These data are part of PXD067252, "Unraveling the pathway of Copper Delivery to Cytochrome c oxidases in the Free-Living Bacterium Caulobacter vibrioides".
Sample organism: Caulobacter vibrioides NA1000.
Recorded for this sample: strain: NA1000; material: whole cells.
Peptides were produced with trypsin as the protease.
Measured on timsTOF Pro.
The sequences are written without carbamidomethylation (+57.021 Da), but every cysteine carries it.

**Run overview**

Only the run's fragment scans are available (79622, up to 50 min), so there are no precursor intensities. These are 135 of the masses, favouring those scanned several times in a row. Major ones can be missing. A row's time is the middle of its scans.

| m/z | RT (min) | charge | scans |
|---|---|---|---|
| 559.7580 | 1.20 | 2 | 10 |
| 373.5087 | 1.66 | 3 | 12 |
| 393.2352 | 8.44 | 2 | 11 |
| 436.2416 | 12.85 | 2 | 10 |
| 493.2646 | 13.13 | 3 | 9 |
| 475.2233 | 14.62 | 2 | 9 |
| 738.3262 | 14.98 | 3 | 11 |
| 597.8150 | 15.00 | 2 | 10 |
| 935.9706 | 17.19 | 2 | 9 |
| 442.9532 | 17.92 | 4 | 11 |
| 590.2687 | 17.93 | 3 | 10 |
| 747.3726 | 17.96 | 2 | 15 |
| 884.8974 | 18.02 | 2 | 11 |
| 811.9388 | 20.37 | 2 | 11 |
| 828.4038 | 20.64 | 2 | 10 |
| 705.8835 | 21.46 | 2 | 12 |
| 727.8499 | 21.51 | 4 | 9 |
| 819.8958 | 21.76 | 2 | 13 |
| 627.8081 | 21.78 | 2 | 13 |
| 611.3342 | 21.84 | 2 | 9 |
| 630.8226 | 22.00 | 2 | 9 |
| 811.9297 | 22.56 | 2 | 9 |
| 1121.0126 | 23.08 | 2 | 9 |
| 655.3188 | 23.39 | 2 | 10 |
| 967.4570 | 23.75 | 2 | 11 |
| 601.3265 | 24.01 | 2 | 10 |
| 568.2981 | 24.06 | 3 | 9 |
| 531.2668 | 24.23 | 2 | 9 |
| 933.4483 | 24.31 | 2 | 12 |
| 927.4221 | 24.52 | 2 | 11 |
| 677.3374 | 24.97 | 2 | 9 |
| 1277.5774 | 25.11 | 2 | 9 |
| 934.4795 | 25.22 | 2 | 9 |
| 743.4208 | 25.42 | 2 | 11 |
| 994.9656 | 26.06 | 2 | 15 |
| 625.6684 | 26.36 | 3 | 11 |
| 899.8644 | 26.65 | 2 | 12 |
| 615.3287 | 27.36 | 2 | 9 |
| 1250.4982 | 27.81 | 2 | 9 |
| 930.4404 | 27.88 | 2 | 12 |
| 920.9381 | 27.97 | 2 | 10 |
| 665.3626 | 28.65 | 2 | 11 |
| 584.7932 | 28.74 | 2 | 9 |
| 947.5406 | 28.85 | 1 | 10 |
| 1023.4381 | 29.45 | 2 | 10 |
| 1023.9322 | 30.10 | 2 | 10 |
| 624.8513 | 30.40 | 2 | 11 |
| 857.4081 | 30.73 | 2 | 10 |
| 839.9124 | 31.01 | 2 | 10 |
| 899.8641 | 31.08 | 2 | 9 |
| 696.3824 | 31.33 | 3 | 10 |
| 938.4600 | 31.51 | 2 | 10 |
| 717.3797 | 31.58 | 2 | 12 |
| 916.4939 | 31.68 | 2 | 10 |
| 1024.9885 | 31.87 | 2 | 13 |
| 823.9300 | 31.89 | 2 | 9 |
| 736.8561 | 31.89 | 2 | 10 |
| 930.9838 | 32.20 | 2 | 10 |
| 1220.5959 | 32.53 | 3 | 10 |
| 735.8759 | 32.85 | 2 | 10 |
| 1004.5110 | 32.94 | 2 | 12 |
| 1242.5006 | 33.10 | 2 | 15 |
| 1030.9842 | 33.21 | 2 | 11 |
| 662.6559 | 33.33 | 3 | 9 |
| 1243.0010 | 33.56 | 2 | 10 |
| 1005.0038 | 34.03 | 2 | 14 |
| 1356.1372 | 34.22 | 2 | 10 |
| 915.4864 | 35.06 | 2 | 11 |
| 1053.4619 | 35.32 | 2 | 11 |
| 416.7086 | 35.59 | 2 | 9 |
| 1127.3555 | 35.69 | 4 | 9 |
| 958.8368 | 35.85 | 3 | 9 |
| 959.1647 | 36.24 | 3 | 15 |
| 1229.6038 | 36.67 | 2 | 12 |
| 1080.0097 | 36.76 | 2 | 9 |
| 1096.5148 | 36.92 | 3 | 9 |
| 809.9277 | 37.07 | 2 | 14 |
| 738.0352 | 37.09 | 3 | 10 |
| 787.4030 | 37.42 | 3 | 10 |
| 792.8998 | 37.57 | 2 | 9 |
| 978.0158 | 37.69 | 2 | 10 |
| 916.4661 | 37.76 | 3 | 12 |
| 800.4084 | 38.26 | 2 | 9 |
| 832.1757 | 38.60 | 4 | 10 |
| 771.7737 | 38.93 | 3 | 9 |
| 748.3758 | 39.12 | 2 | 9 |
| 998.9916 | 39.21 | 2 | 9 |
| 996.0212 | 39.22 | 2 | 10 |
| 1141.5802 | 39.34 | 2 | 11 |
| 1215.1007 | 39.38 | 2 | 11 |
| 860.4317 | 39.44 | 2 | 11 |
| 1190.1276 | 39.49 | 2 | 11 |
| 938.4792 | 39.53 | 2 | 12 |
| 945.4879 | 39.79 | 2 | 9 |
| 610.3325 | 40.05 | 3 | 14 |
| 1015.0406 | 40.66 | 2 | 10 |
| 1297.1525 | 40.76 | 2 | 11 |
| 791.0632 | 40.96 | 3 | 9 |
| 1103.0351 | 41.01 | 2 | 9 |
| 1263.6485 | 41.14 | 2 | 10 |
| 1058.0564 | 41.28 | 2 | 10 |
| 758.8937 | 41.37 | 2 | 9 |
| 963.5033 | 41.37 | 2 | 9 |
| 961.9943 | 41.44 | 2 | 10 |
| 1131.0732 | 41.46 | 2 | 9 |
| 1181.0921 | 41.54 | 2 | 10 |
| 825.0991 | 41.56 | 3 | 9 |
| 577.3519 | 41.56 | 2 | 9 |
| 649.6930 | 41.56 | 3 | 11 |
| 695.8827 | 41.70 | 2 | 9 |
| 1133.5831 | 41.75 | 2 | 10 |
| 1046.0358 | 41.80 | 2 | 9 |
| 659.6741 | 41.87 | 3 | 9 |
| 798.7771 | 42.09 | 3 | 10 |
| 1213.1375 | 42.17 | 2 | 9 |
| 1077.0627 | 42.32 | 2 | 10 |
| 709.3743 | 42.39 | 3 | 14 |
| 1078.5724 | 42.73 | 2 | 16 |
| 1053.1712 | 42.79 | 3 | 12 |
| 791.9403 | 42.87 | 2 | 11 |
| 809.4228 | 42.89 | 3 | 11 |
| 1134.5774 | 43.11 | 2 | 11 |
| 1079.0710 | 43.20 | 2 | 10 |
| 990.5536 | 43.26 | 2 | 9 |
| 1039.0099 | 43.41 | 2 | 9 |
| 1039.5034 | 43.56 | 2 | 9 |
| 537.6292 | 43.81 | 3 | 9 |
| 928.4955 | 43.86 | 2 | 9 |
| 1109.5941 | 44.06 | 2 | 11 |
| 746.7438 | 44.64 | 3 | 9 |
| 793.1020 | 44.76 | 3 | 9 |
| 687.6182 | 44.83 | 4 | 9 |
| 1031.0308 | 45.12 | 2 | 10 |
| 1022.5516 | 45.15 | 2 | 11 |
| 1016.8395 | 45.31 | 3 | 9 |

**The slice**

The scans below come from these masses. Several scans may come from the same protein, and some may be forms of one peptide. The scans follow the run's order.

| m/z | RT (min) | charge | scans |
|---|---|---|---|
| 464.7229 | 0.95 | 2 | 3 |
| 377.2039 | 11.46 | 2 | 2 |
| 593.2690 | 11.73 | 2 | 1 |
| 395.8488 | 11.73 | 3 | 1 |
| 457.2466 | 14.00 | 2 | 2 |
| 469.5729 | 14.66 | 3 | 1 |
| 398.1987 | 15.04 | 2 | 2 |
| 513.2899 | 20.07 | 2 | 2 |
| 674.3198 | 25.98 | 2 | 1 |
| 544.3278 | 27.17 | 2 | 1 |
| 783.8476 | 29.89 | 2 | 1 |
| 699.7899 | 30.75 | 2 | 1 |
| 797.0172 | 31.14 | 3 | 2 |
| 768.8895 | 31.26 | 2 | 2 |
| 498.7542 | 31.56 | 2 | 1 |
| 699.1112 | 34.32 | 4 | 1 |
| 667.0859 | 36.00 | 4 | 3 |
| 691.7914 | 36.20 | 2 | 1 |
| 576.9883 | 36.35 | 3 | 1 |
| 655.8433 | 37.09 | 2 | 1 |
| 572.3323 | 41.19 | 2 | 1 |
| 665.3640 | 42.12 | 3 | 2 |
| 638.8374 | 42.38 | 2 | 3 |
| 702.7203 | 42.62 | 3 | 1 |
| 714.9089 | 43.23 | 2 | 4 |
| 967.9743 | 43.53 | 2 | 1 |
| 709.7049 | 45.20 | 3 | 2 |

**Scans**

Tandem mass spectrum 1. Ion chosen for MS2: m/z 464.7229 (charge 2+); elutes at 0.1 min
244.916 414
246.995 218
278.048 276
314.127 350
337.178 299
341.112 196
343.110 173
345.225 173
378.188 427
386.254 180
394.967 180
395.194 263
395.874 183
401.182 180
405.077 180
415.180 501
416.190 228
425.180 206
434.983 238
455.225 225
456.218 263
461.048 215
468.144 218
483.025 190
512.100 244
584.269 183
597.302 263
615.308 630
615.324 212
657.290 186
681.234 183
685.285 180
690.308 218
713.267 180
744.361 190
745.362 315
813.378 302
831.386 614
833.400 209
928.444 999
Sequence: PSETTEHK
Probability: 99%
Protein: Glycosyltransferase (CCNA_03747, A0A0H3CCD2)
Peak annotations: 415.180 -> b4, 416.190 -> y7(2+), 597.302 -> y5-H2O, 615.308 -> y5, 744.361 -> y6, 813.378 -> y7-H2O, 831.386 -> y7

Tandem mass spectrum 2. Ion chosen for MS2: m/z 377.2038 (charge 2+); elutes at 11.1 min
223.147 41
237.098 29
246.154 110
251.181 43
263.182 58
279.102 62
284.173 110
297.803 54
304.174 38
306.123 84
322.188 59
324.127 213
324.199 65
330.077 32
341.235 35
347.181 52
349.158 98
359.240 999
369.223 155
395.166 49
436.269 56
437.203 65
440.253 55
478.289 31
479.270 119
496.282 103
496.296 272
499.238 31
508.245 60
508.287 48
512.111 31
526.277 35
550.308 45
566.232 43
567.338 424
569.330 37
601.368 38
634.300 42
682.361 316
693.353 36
Sequence: ADHALAR
Probability: 98%
Protein: Oligopeptide-binding protein oppA (oppA, A0A0H3C650)
Peak annotations: 246.154 -> y2, 284.173 -> y5(2+), 306.123 -> b3-H2O, 322.188 -> internal-HAL, 324.127 -> b3, 359.240 -> y3, 395.166 -> b4, 508.245 -> b5, 550.308 -> y5-NH3, 567.338 -> y5, 682.361 -> y6

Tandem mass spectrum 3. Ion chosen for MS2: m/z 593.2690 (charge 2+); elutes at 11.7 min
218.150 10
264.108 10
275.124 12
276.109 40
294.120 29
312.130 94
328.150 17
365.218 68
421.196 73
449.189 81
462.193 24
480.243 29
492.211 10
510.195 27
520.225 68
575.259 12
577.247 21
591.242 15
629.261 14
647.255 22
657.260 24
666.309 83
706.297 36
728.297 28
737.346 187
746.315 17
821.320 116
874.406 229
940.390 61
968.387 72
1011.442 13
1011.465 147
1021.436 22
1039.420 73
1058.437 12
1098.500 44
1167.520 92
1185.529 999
Sequence: SSHHAGEDFAK
Probability: 99%
Protein: Lipoyl synthase (lipA, B8GW82)
Peak annotations: 218.150 -> y2, 275.124 -> internal-HH, 294.120 -> b3-H2O, 312.130 -> b3, 365.218 -> y3, 421.196 -> a4, 449.189 -> b4, 480.243 -> y4, 520.225 -> b5, 577.247 -> b6, 666.309 -> y6, 706.297 -> b7, 737.346 -> y7, 821.320 -> b8, 874.406 -> y8, 940.390 -> a9, 968.387 -> b9, 1011.465 -> y9, 1039.420 -> b10, 1098.500 -> y10, 1185.529 -> precursor

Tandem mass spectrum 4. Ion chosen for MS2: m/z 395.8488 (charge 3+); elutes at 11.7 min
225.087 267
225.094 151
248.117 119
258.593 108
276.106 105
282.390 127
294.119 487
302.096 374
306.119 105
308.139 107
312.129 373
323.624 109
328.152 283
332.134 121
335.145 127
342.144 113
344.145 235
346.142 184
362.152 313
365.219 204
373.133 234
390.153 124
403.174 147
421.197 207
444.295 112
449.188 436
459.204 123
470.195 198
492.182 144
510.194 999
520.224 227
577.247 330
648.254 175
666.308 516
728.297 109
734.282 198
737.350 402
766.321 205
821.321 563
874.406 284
Same neutral mass as scan 3, at another charge and at about the same time. The peaks in common include scan 3's b4, b5, b6, b8, y3, y6, y7 and y8.
Sequence: SSHHAGEDFAK
Probability: 99%
Protein: Lipoyl synthase (lipA, B8GW82)
Peak annotations: 225.094 -> b4(2+), 294.119 -> b3-H2O, 302.096 -> internal-GED, 312.129 -> b3, 365.219 -> y3, 373.133 -> internal-AGED, 421.197 -> a4, 449.188 -> b4, 520.224 -> b5, 577.247 -> b6, 666.308 -> y6, 737.350 -> y7, 821.321 -> b8, 874.406 -> y8

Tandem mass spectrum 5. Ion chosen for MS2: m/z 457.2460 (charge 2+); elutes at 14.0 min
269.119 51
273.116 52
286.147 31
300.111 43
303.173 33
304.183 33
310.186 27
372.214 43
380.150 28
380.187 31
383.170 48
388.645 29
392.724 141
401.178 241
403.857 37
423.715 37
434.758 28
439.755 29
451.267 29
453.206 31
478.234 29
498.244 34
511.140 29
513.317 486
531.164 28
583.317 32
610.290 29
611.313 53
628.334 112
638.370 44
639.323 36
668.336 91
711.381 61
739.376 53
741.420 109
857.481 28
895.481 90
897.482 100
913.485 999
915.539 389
Sequence: ERDPIGAR
Probability: 99%
Protein: MuttS related protein (CCNA_03855, A0A0H3CCN6)
Peak annotations: 269.119 -> b2-NH3, 286.147 -> b2, 303.173 -> y3, 383.170 -> b3-H2O, 392.724 -> y7(2+), 401.178 -> b3, 513.317 -> y5, 583.317 -> a5, 611.313 -> b5, 628.334 -> y6, 668.336 -> b6, 711.381 -> a7, 739.376 -> b7, 913.485 -> precursor

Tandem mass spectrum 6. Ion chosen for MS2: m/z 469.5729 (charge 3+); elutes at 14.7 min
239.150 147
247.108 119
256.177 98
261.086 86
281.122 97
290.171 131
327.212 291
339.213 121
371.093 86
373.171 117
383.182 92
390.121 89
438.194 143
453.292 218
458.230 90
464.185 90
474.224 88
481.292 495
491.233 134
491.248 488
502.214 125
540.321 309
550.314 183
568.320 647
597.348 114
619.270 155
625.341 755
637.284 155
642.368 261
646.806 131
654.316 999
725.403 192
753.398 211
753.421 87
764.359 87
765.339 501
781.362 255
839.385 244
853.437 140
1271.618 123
Sequence: VRAPGSGQYNETK
Probability: 99%
Protein: Lipoyl synthase (lipA, B8GW82)
Peak annotations: 239.150 -> b2-NH3, 256.177 -> b2, 327.212 -> b3, 453.292 -> a5, 474.224 -> y4-NH3, 481.292 -> b5, 491.248 -> y4, 540.321 -> a6, 550.314 -> b6-H2O, 568.320 -> b6, 597.348 -> a7, 625.341 -> b7, 637.284 -> y5-NH3, 654.316 -> y5, 725.403 -> a8, 753.398 -> b8, 764.359 -> y6-H2O, 765.339 -> y6-NH3, 839.385 -> y7

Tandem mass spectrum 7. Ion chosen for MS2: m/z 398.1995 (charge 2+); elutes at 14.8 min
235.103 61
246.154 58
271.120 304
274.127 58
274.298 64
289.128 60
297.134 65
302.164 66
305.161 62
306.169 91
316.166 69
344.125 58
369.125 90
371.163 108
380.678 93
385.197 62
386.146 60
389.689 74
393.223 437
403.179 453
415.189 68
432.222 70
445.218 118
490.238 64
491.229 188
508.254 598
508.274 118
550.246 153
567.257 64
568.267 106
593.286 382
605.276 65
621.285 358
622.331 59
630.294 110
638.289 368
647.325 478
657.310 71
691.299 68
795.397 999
Sequence: SSLDFAR
Probability: 85%
Alternatives: none of these, probability 15%
Protein: HAMP domain-containing protein (CA606_12540, A0A290MLY5)
Peak annotations: 246.154 -> y2, 302.164 -> y5-H2O(2+), 389.689 -> precursor-NH3(2+), 393.223 -> y3, 403.179 -> b4, 490.238 -> y4-H2O, 508.254 -> y4, 550.246 -> b5, 593.286 -> a6, 621.285 -> b6, 795.397 -> precursor

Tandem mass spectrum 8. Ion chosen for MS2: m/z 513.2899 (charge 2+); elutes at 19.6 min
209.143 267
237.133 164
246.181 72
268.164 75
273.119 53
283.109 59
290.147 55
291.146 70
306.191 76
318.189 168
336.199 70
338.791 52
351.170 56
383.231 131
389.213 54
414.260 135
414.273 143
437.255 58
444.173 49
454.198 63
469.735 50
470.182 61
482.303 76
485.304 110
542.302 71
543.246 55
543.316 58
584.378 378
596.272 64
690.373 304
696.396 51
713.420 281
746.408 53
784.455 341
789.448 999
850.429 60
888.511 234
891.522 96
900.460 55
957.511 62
Sequence: HVVITSVDR
Probability: 99%
Protein: Lipoyl synthase (lipA, B8GW82)
Peak annotations: 209.143 -> a2, 237.133 -> b2, 273.119 -> y2-NH3, 290.147 -> y2, 318.189 -> b3-H2O, 336.199 -> b3, 389.213 -> y3, 690.373 -> y6, 789.448 -> y7, 888.511 -> y8
Probably mixed in: AGDAEVAPAVK, charge 2, m/z 514.27; its peaks: 246.181 -> y2, 444.173 -> b5, 485.304 -> y5, 584.378 -> y6, 713.420 -> y7, 784.455 -> y8

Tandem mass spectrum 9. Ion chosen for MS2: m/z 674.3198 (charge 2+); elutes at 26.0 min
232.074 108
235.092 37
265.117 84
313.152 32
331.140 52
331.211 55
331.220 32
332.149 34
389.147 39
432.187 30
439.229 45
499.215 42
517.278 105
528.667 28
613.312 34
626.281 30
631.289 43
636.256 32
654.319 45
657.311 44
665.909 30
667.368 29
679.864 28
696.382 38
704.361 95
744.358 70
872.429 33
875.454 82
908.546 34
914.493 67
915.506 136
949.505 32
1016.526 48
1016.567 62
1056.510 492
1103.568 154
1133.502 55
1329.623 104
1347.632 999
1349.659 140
Sequence: EDLDQVMADRR
Probability: 90%
Protein: Glycosyltransferase (CCNA_03747, A0A0H3CCD2)
Peak annotations: 331.220 -> y2, 517.278 -> y4, 631.289 -> y5-NH3, 875.454 -> y7, 1103.568 -> y9, 1347.632 -> precursor

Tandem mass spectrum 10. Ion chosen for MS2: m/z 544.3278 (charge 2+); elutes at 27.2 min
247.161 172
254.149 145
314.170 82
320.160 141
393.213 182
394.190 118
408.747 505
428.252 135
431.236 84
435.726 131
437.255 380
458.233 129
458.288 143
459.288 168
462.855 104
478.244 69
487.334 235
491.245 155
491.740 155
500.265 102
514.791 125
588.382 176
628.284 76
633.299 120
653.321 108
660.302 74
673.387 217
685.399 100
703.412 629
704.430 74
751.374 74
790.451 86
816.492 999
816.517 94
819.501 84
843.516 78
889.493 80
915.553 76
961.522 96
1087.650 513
Sequence: ATVIDTLKAR
Probability: 99%
Protein: Lipoyl synthase (lipA, B8GW82)
Peak annotations: 254.149 -> b3-H2O, 408.747 -> y7(2+), 458.288 -> y8(2+), 487.334 -> y4, 500.265 -> b5, 588.382 -> y5, 685.399 -> y6-H2O, 703.412 -> y6, 816.492 -> y7, 915.553 -> y8, 1087.650 -> precursor

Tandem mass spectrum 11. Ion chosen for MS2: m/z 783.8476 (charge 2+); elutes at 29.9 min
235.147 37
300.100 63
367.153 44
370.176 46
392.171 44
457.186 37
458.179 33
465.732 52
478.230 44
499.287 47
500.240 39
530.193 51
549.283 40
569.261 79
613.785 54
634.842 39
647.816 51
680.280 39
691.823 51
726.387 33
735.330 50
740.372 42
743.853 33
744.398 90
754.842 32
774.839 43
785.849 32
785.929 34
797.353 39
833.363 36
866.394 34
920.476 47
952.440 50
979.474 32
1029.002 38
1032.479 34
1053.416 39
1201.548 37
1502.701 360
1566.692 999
Sequence: HATM[Oxidation]MIMGEICTR
Probability: 85%
Alternatives: HATMM[Oxidation]IMGEICTR, probability 5%
Protein: Lipoyl synthase (lipA, B8GW82)
Peak annotations for the leading candidate: 457.186 -> b4, 549.283 -> y4, 774.839 -> precursor-H2O(2+), 866.394 -> y7, 979.474 -> y8, 1566.692 -> precursor

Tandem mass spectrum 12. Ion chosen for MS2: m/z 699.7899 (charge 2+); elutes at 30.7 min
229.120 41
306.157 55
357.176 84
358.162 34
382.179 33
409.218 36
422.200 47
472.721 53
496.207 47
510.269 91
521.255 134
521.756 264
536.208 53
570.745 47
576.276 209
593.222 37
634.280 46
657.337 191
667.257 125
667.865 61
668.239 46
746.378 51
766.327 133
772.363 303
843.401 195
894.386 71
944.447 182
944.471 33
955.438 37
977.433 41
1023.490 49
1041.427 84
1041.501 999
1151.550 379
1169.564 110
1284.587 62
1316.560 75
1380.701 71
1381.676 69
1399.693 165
Sequence: EEVM[Oxidation]QVMDDMR
Probability: 90%
Protein: Lipoyl synthase (lipA, B8GW82)
Peak annotations: 306.157 -> y2, 358.162 -> b3, 536.208 -> y4, 570.745 -> y9(2+), 667.257 -> y5, 766.327 -> y6, 894.386 -> y7, 1041.427 -> y8
Probably mixed in: IDQPTADFTYAR, charge 2, m/z 699.34; its peaks: 229.120 -> b2, 357.176 -> b3, 409.218 -> y3, 510.269 -> y4, 657.337 -> y5, 772.363 -> y6, 843.401 -> y7, 944.447 -> y8, 1041.501 -> y9, 1169.564 -> y10, 1284.587 -> y11

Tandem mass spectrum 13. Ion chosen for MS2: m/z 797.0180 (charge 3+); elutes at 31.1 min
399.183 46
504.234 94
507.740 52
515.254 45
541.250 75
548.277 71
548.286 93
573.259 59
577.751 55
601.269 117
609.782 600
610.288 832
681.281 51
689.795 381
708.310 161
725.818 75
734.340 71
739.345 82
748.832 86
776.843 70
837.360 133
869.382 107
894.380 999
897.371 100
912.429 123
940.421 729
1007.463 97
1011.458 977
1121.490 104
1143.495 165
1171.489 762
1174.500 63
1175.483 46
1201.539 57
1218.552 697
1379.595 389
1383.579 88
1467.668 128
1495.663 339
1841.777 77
Sequence: LHTVCEEAACPNIGECWSQK
Probability: 99%
Protein: Lipoyl synthase (lipA, B8GW82)
Peak annotations: 504.234 -> y8(2+), 548.286 -> y4, 601.269 -> y10-NH3(2+), 609.782 -> y10(2+), 610.288 -> y10(2+) isotope, 681.281 -> y11-NH3(2+), 689.795 -> y11(2+), 708.310 -> y5, 776.843 -> b14(2+), 837.360 -> y6, 869.382 -> b7, 894.380 -> y7, 912.429 -> a8, 940.421 -> b8, 1007.463 -> y8, 1011.458 -> b9, 1121.490 -> y9, 1143.495 -> a10, 1171.489 -> b10, 1201.539 -> y10-NH3, 1218.552 -> y10, 1467.668 -> a13, 1495.663 -> b13, 1841.777 -> b16

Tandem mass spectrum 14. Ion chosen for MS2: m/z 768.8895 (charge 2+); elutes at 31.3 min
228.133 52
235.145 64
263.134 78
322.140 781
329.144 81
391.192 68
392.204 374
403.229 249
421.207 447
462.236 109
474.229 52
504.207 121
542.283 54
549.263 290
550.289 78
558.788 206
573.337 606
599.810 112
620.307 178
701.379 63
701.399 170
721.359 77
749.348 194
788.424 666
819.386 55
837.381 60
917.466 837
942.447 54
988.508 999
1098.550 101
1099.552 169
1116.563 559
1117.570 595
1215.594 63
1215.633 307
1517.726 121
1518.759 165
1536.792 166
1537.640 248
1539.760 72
Sequence: SAYVQAESQGLLDR
Probability: 99%
Protein: Beta-lactamase repressor (CCNA_01578, A0A0H3C9S9)
Peak annotations: 228.133 -> internal-VQ, 322.140 -> b3, 329.144 -> internal-QAE, 403.229 -> y3, 421.207 -> b4, 462.236 -> internal-AYVQ, 549.263 -> b5, 558.788 -> y10(2+), 573.337 -> y5, 599.810 -> y11-NH3(2+), 620.307 -> b6, 701.399 -> y6, 749.348 -> b7, 788.424 -> y7, 917.466 -> y8, 988.508 -> y9, 1098.550 -> y10-H2O, 1099.552 -> y10-NH3, 1116.563 -> y10, 1117.570 -> y10 isotope, 1215.633 -> y11

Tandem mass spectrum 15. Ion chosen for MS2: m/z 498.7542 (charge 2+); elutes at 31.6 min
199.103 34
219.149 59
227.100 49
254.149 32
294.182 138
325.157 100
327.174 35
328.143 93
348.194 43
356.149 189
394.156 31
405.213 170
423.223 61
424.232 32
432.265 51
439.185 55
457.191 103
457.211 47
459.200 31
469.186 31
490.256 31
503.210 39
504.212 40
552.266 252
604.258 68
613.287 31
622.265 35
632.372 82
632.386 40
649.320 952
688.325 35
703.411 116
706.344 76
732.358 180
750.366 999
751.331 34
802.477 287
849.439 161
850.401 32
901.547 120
Sequence: FVTPEEFK
Probability: 99%
Protein: Lipoyl synthase (lipA, B8GW82)
Peak annotations: 219.149 -> a2, 294.182 -> y2, 348.194 -> b3, 405.213 -> y3-H2O, 423.223 -> y3, 457.191 -> internal-TPEE, 552.266 -> y4, 649.320 -> y5, 732.358 -> y6-H2O, 750.366 -> y6, 849.439 -> y7, 850.401 -> b7

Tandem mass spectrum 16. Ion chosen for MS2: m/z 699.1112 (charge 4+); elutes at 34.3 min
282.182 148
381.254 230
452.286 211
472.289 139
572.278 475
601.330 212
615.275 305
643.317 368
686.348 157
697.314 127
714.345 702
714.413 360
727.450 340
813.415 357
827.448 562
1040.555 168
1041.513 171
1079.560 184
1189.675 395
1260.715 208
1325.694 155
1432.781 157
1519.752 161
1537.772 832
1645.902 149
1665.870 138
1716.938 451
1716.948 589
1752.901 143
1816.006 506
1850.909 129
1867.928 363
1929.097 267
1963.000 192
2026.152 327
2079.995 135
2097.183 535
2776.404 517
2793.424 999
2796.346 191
Sequence: KDGAENVVIDSKPDVFNHNLETVPR
Probability: 99%
Protein: Lipoyl synthase (lipA, B8GW82)
Peak annotations: 472.289 -> y4, 601.330 -> y5, 615.275 -> b6, 686.348 -> a7, 697.314 -> b7-NH3, 714.345 -> b7, 714.413 -> y6, 813.415 -> b8, 1040.555 -> y18(2+), 1041.513 -> b10, 1079.560 -> y9, 1325.694 -> y11, 1519.752 -> y13-H2O, 1537.772 -> y13, 1665.870 -> y14, 1752.901 -> y15, 1850.909 -> y16-NH3, 1867.928 -> y16, 1963.000 -> y17-H2O, 2079.995 -> b19, 2793.424 -> precursor

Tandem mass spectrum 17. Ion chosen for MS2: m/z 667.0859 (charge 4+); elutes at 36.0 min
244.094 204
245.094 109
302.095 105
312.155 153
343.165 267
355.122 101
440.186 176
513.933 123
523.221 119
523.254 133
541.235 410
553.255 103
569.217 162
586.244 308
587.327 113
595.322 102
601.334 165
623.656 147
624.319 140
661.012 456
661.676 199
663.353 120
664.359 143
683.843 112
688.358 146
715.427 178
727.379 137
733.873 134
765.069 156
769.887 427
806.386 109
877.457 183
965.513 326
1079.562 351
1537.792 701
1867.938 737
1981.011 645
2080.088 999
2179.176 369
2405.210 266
Against scan 16, this peptide measures about 128.10 Da lighter. Shared peaks include scan 16's y5, y9, y13 and y16. Moved by the same mass: scan 16's b7 to 586.244 (b6 here).
Sequence: DGAENVVIDSKPDVFNHNLETVPR
Probability: 90%
Protein: Lipoyl synthase (lipA, B8GW82)
Peak annotations: 244.094 -> b3, 312.155 -> internal-PDV, 343.165 -> internal-ENV, 355.122 -> b4-H2O, 569.217 -> b6-NH3, 586.244 -> b6, 601.334 -> y5, 661.012 -> y17(3+), 663.353 -> y11(2+), 765.069 -> y20(3+), 965.513 -> y8, 1079.562 -> y9, 1537.792 -> y13, 1867.938 -> y16, 1981.011 -> y17, 2080.088 -> y18, 2179.176 -> y19, 2405.210 -> y21-NH3

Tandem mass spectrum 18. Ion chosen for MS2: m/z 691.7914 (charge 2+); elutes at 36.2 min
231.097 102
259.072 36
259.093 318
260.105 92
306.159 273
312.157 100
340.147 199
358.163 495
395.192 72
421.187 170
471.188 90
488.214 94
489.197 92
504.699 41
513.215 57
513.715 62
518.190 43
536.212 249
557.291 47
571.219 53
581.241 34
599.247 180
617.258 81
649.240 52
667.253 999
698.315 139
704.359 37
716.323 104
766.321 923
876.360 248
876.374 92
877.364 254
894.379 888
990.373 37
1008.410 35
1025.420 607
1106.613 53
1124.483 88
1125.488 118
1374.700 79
Compared with scan 12, the neutral mass is about 16.00 Da lighter. The peaks in common include that scan's b3, y2, y4, y5, y6 and y7. Shifted by that mass: scan 12's y8 to 1025.420.
Sequence: EEVMQVMDDMR
Probability: 99%
Protein: Lipoyl synthase (lipA, B8GW82)
Peak annotations: 231.097 -> a2, 259.093 -> b2, 260.105 -> internal-MQ, 306.159 -> y2, 340.147 -> b3-H2O, 358.163 -> b3, 421.187 -> y3, 471.188 -> b4-H2O, 488.214 -> internal-EVMQ, 489.197 -> b4, 504.699 -> y8-NH3(2+), 513.215 -> y8(2+), 513.715 -> y8(2+) isotope, 536.212 -> y4, 599.247 -> b5-H2O, 617.258 -> b5, 649.240 -> y5-H2O, 667.253 -> y5, 698.315 -> b6-H2O, 716.323 -> b6, 766.321 -> y6, 876.374 -> y7-H2O, 877.364 -> y7-NH3, 894.379 -> y7, 1025.420 -> y8, 1124.483 -> y9, 1125.488 -> y9 isotope

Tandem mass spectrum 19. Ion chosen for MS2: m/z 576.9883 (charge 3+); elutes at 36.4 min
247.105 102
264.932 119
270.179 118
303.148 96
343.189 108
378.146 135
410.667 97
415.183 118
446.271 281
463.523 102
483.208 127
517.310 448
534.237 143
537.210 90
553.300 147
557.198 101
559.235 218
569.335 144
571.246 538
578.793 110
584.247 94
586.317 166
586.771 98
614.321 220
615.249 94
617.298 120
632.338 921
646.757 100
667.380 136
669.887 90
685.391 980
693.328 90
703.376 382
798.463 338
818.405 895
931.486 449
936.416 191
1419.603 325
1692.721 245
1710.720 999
Sequence: VKDGATLILDADAGTLR
Probability: 90%
Protein: phosphoenolpyruvate--protein phosphotransferase (CCNA_00571, A0A0H3C647)
Peak annotations: 343.189 -> y7-H2O(2+), 415.183 -> internal-LDAD, 446.271 -> y4, 517.310 -> y5, 614.321 -> y6-H2O, 632.338 -> y6, 667.380 -> b7-H2O, 685.391 -> b7, 703.376 -> y7, 818.405 -> y8, 931.486 -> y9

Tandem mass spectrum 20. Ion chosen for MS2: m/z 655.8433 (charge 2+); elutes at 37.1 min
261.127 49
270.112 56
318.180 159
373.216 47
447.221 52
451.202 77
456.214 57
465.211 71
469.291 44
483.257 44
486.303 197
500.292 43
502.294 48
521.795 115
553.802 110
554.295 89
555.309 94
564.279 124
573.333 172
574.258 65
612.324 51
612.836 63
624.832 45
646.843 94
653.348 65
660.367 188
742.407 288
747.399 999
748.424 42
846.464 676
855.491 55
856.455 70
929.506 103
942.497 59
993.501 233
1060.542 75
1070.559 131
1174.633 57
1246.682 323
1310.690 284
Sequence: GFLM[Oxidation]VSSSPLTR
Probability: 99%
Protein: Lipoyl synthase (lipA, B8GW82)
Peak annotations: 261.127 -> internal-LM[Oxidation], 318.180 -> b3, 465.211 -> b4, 486.303 -> y4, 521.795 -> y10-CH4SO(2+), 553.802 -> y10(2+), 564.279 -> b5, 573.333 -> y5, 646.843 -> precursor-H2O(2+), 660.367 -> y6, 747.399 -> y7, 846.464 -> y8, 929.506 -> y9-CH4SO, 993.501 -> y9

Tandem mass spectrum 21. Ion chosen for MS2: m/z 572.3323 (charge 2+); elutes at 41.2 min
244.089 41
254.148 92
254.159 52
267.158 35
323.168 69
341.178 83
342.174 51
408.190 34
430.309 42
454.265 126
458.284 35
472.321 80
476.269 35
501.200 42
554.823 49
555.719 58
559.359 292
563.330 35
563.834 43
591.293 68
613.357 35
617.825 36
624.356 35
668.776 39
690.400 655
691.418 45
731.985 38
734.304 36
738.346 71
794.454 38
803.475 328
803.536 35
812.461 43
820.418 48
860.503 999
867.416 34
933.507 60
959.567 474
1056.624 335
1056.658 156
Sequence: SPVGLMSLAIR
Probability: 99%
Protein: phosphoenolpyruvate--protein phosphotransferase (CCNA_00571, A0A0H3C647)
Peak annotations: 254.148 -> internal-PVG, 323.168 -> b4-H2O, 341.178 -> b4, 454.265 -> b5, 472.321 -> y4, 559.359 -> y5, 563.330 -> precursor-H2O(2+), 563.834 -> precursor-H2O(2+) isotope, 690.400 -> y6, 803.475 -> y7, 860.503 -> y8, 959.567 -> y9, 1056.624 -> y10

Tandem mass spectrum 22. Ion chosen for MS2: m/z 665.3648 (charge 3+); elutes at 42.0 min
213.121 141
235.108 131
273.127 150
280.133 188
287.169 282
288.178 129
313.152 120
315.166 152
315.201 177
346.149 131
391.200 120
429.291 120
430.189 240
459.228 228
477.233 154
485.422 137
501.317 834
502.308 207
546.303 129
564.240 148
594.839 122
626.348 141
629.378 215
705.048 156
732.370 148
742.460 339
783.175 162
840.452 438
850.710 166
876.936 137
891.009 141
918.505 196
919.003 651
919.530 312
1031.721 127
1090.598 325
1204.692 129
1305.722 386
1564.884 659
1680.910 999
Sequence: SAGVDFITIGQYLQPTRK
Probability: 90%
Protein: Lipoyl synthase (lipA, B8GW82)
Peak annotations: 287.169 -> a4, 315.166 -> b4, 430.189 -> b5, 477.233 -> internal-DFIT, 501.317 -> y4, 629.378 -> y5, 742.460 -> y6, 840.452 -> y14(2+), 918.505 -> y16(2+), 1090.598 -> y9, 1564.884 -> y13

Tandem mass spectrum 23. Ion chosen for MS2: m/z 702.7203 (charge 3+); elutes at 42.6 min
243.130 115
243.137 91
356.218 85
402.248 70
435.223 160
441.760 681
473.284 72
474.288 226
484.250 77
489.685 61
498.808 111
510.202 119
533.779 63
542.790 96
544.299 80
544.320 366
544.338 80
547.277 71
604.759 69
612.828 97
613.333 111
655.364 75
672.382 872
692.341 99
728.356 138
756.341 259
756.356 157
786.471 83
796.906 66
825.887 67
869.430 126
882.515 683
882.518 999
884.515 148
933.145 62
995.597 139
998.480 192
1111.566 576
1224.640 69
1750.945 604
Sequence: ELIPQHM[Oxidation]FVIPIQAAIGGR
Probability: 90%
Protein: Elongation factor 4 (lepA, B8H2Z7)
Peak annotations: 243.137 -> b2, 356.218 -> b3, 402.248 -> y4, 441.760 -> y9(2+), 473.284 -> y5, 544.320 -> y6, 547.277 -> b9-H2O(2+), 612.828 -> b10(2+), 613.333 -> b10(2+) isotope, 655.364 -> y7-NH3, 672.382 -> y7, 756.356 -> internal-PQHM[Oxidation]FV, 882.515 -> y9, 995.597 -> y10, 1111.566 -> b9, 1224.640 -> b10, 1750.945 -> y16

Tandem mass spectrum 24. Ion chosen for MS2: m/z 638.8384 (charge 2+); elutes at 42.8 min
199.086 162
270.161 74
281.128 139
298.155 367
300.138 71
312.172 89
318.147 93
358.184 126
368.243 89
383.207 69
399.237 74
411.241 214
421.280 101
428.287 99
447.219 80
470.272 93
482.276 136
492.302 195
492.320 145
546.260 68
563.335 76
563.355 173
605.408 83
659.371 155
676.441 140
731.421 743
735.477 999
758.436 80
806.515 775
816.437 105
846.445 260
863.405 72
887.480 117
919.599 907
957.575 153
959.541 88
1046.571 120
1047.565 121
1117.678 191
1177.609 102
Sequence: VMSIDPAAFIGR
Probability: 50%
Alternatives: VMSLDPAAFIGR, probability 50%
Protein: Glycosyltransferase (CCNA_03747, A0A0H3CCD2)
Peak annotations for the leading candidate: 300.138 -> b3-H2O, 318.147 -> b3, 492.302 -> y4, 546.260 -> b5, 563.335 -> y5, 731.421 -> y7, 846.445 -> y8, 959.541 -> y9, 1046.571 -> y10, 1177.609 -> y11

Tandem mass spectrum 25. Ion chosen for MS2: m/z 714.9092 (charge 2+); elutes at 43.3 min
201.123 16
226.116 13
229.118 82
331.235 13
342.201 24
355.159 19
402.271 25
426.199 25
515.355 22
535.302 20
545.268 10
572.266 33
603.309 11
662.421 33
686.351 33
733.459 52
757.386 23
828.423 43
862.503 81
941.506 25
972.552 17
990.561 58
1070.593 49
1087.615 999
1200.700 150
Sequence: VEIPQEAFIAALK
Probability: 99%
Protein: Elongation factor 4 (lepA, B8H2Z7)
Peak annotations: 201.123 -> a2, 229.118 -> b2, 331.235 -> y3, 342.201 -> b3, 355.159 -> internal-PQE, 402.271 -> y4, 426.199 -> internal-PQEA, 515.355 -> y5, 535.302 -> y10-H2O(2+), 662.421 -> y6, 686.351 -> internal-PQEAFI, 733.459 -> y7, 862.503 -> y8, 972.552 -> y9-H2O, 990.561 -> y9, 1070.593 -> y10-NH3, 1087.615 -> y10, 1200.700 -> y11

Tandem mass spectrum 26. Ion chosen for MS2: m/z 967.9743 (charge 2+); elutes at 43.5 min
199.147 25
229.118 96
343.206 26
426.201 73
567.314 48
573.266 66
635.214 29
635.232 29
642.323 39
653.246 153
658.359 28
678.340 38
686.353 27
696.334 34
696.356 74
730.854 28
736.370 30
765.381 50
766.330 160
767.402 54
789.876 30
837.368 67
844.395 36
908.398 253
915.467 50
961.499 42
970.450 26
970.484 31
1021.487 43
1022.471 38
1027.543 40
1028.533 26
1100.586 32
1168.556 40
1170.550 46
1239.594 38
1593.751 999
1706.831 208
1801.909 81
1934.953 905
Relative to scan 25, the neutral mass is about 506.13 Da heavier. Shared peaks include scan 25's b2. Shifted by that mass: that scan's y3 to 837.368 (y7 here), y4 to 908.398 (y8 here), y5 to 1021.487 (y9 here), y6 to 1168.556 (y10 here), y7 to 1239.594 (y11 here).
Sequence: VEIPQEAFIAALKM[Oxidation]DED
Probability: 99%
Protein: Elongation factor 4 (lepA, B8H2Z7)
Peak annotations: 229.118 -> b2, 426.201 -> internal-PQEA, 567.314 -> b5, 573.266 -> internal-PQEAF, 635.232 -> y5-H2O, 653.246 -> y5, 678.340 -> b6-H2O, 686.353 -> internal-PQEAFI, 696.356 -> b6, 766.330 -> y6, 837.368 -> y7, 908.398 -> y8, 1021.487 -> y9, 1027.543 -> b9, 1168.556 -> y10, 1239.594 -> y11, 1593.751 -> y14, 1706.831 -> y15, 1801.909 -> b16, 1934.953 -> precursor

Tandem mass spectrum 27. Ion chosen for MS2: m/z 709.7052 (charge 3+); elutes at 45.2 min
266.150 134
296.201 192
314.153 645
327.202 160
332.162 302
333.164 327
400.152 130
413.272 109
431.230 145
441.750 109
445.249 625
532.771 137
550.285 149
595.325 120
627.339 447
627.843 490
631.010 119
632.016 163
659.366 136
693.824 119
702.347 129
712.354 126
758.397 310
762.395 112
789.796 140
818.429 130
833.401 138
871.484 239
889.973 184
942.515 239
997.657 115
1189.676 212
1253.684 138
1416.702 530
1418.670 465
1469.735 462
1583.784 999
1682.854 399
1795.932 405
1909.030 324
Sequence: MSILVNSEPVDALSM[Oxidation]LVHR
Probability: 99%
Protein: Elongation factor 4 (lepA, B8H2Z7)
Peak annotations: 314.153 -> b3-H2O, 327.202 -> internal-LVN, 332.162 -> b3, 445.249 -> b4, 627.339 -> y11(2+), 627.843 -> y11(2+) isotope, 758.397 -> y6, 833.401 -> y15-NH3(2+), 871.484 -> y7, 889.973 -> y16-NH3(2+), 942.515 -> y8, 1189.676 -> y11-CH4SO, 1253.684 -> y11, 1469.735 -> y13, 1583.784 -> y14, 1682.854 -> y15, 1795.932 -> y16, 1909.030 -> y17

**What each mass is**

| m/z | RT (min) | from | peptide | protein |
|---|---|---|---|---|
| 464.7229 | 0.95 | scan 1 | PSETTEHK | Glycosyltransferase (A0A0H3CCD2) |
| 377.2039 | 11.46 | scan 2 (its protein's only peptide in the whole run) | ADHALAR | oppA (rests on one peptide) |
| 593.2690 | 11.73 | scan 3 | SSHHAGEDFAK | lipA |
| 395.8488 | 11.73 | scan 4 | SSHHAGEDFAK | lipA |
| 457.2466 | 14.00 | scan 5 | ERDPIGAR | MuttS related protein (A0A0H3CCN6) |
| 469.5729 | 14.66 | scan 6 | VRAPGSGQYNETK | lipA |
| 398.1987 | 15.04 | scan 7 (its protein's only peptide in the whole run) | SSLDFAR | HAMP domain-containing protein (A0A290MLY5) (rests on one peptide) |
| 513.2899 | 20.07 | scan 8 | HVVITSVDR | lipA |
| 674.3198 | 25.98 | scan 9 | EDLDQVMADRR | Glycosyltransferase (A0A0H3CCD2) |
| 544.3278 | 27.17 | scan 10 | ATVIDTLKAR | lipA |
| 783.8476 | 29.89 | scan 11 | HATM[Oxidation]MIMGEICTR (site uncertain) | lipA |
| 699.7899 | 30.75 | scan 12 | EEVM[Oxidation]QVMDDMR | lipA |
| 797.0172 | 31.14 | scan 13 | LHTVCEEAACPNIGECWSQK | lipA |
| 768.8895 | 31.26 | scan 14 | SAYVQAESQGLLDR | Beta-lactamase repressor (A0A0H3C9S9) |
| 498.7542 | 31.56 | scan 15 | FVTPEEFK | lipA |
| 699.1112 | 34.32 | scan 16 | KDGAENVVIDSKPDVFNHNLETVPR | lipA |
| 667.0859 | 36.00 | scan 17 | DGAENVVIDSKPDVFNHNLETVPR | lipA |
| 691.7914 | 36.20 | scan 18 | EEVMQVMDDMR | lipA |
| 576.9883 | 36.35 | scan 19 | VKDGATLILDADAGTLR | phosphoenolpyruvate--protein phosphotransferase (A0A0H3C647) |
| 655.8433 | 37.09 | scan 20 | GFLM[Oxidation]VSSSPLTR | lipA |
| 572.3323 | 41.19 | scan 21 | SPVGLMSLAIR | phosphoenolpyruvate--protein phosphotransferase (A0A0H3C647) |
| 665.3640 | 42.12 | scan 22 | SAGVDFITIGQYLQPTRK | lipA |
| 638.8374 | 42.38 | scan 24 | VMSIDPAAFIGR (I or L uncertain) | Glycosyltransferase (A0A0H3CCD2) |
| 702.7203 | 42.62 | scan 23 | ELIPQHM[Oxidation]FVIPIQAAIGGR | lepA |
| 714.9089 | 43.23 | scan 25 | VEIPQEAFIAALK | lepA |
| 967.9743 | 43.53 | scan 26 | VEIPQEAFIAALKM[Oxidation]DED | lepA |
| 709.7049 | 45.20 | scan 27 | MSILVNSEPVDALSM[Oxidation]LVHR | lepA |

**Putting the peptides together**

- Scans 1, 9 and 24: 3 peptides of Glycosyltransferase (CCNA_03747, A0A0H3CCD2). These scans cover residues 2-9, 294-304 and 320-331 of its 341 residues.
- Scans 3, 4, 6, 8, 10, 11, 12, 13, 15, 16, 17, 18, 20 and 22: 12 peptides of Lipoyl synthase (lipA, B8GW82). These scans cover residues 2-11, 40-52, 60-92, 126-134, 171-195, 238-266, 273-280 and 290-312 of its 325 residues.
- Scans 19 and 21: 2 peptides of phosphoenolpyruvate--protein phosphotransferase (CCNA_00571, A0A0H3C647). These scans cover residues 240-250 and 517-533 of its 878 residues.
- Scans 23, 25, 26 and 27: 4 peptides of Elongation factor 4 (lepA, B8H2Z7). These scans cover residues 488-506, 522-540 and 586-602 of its 602 residues.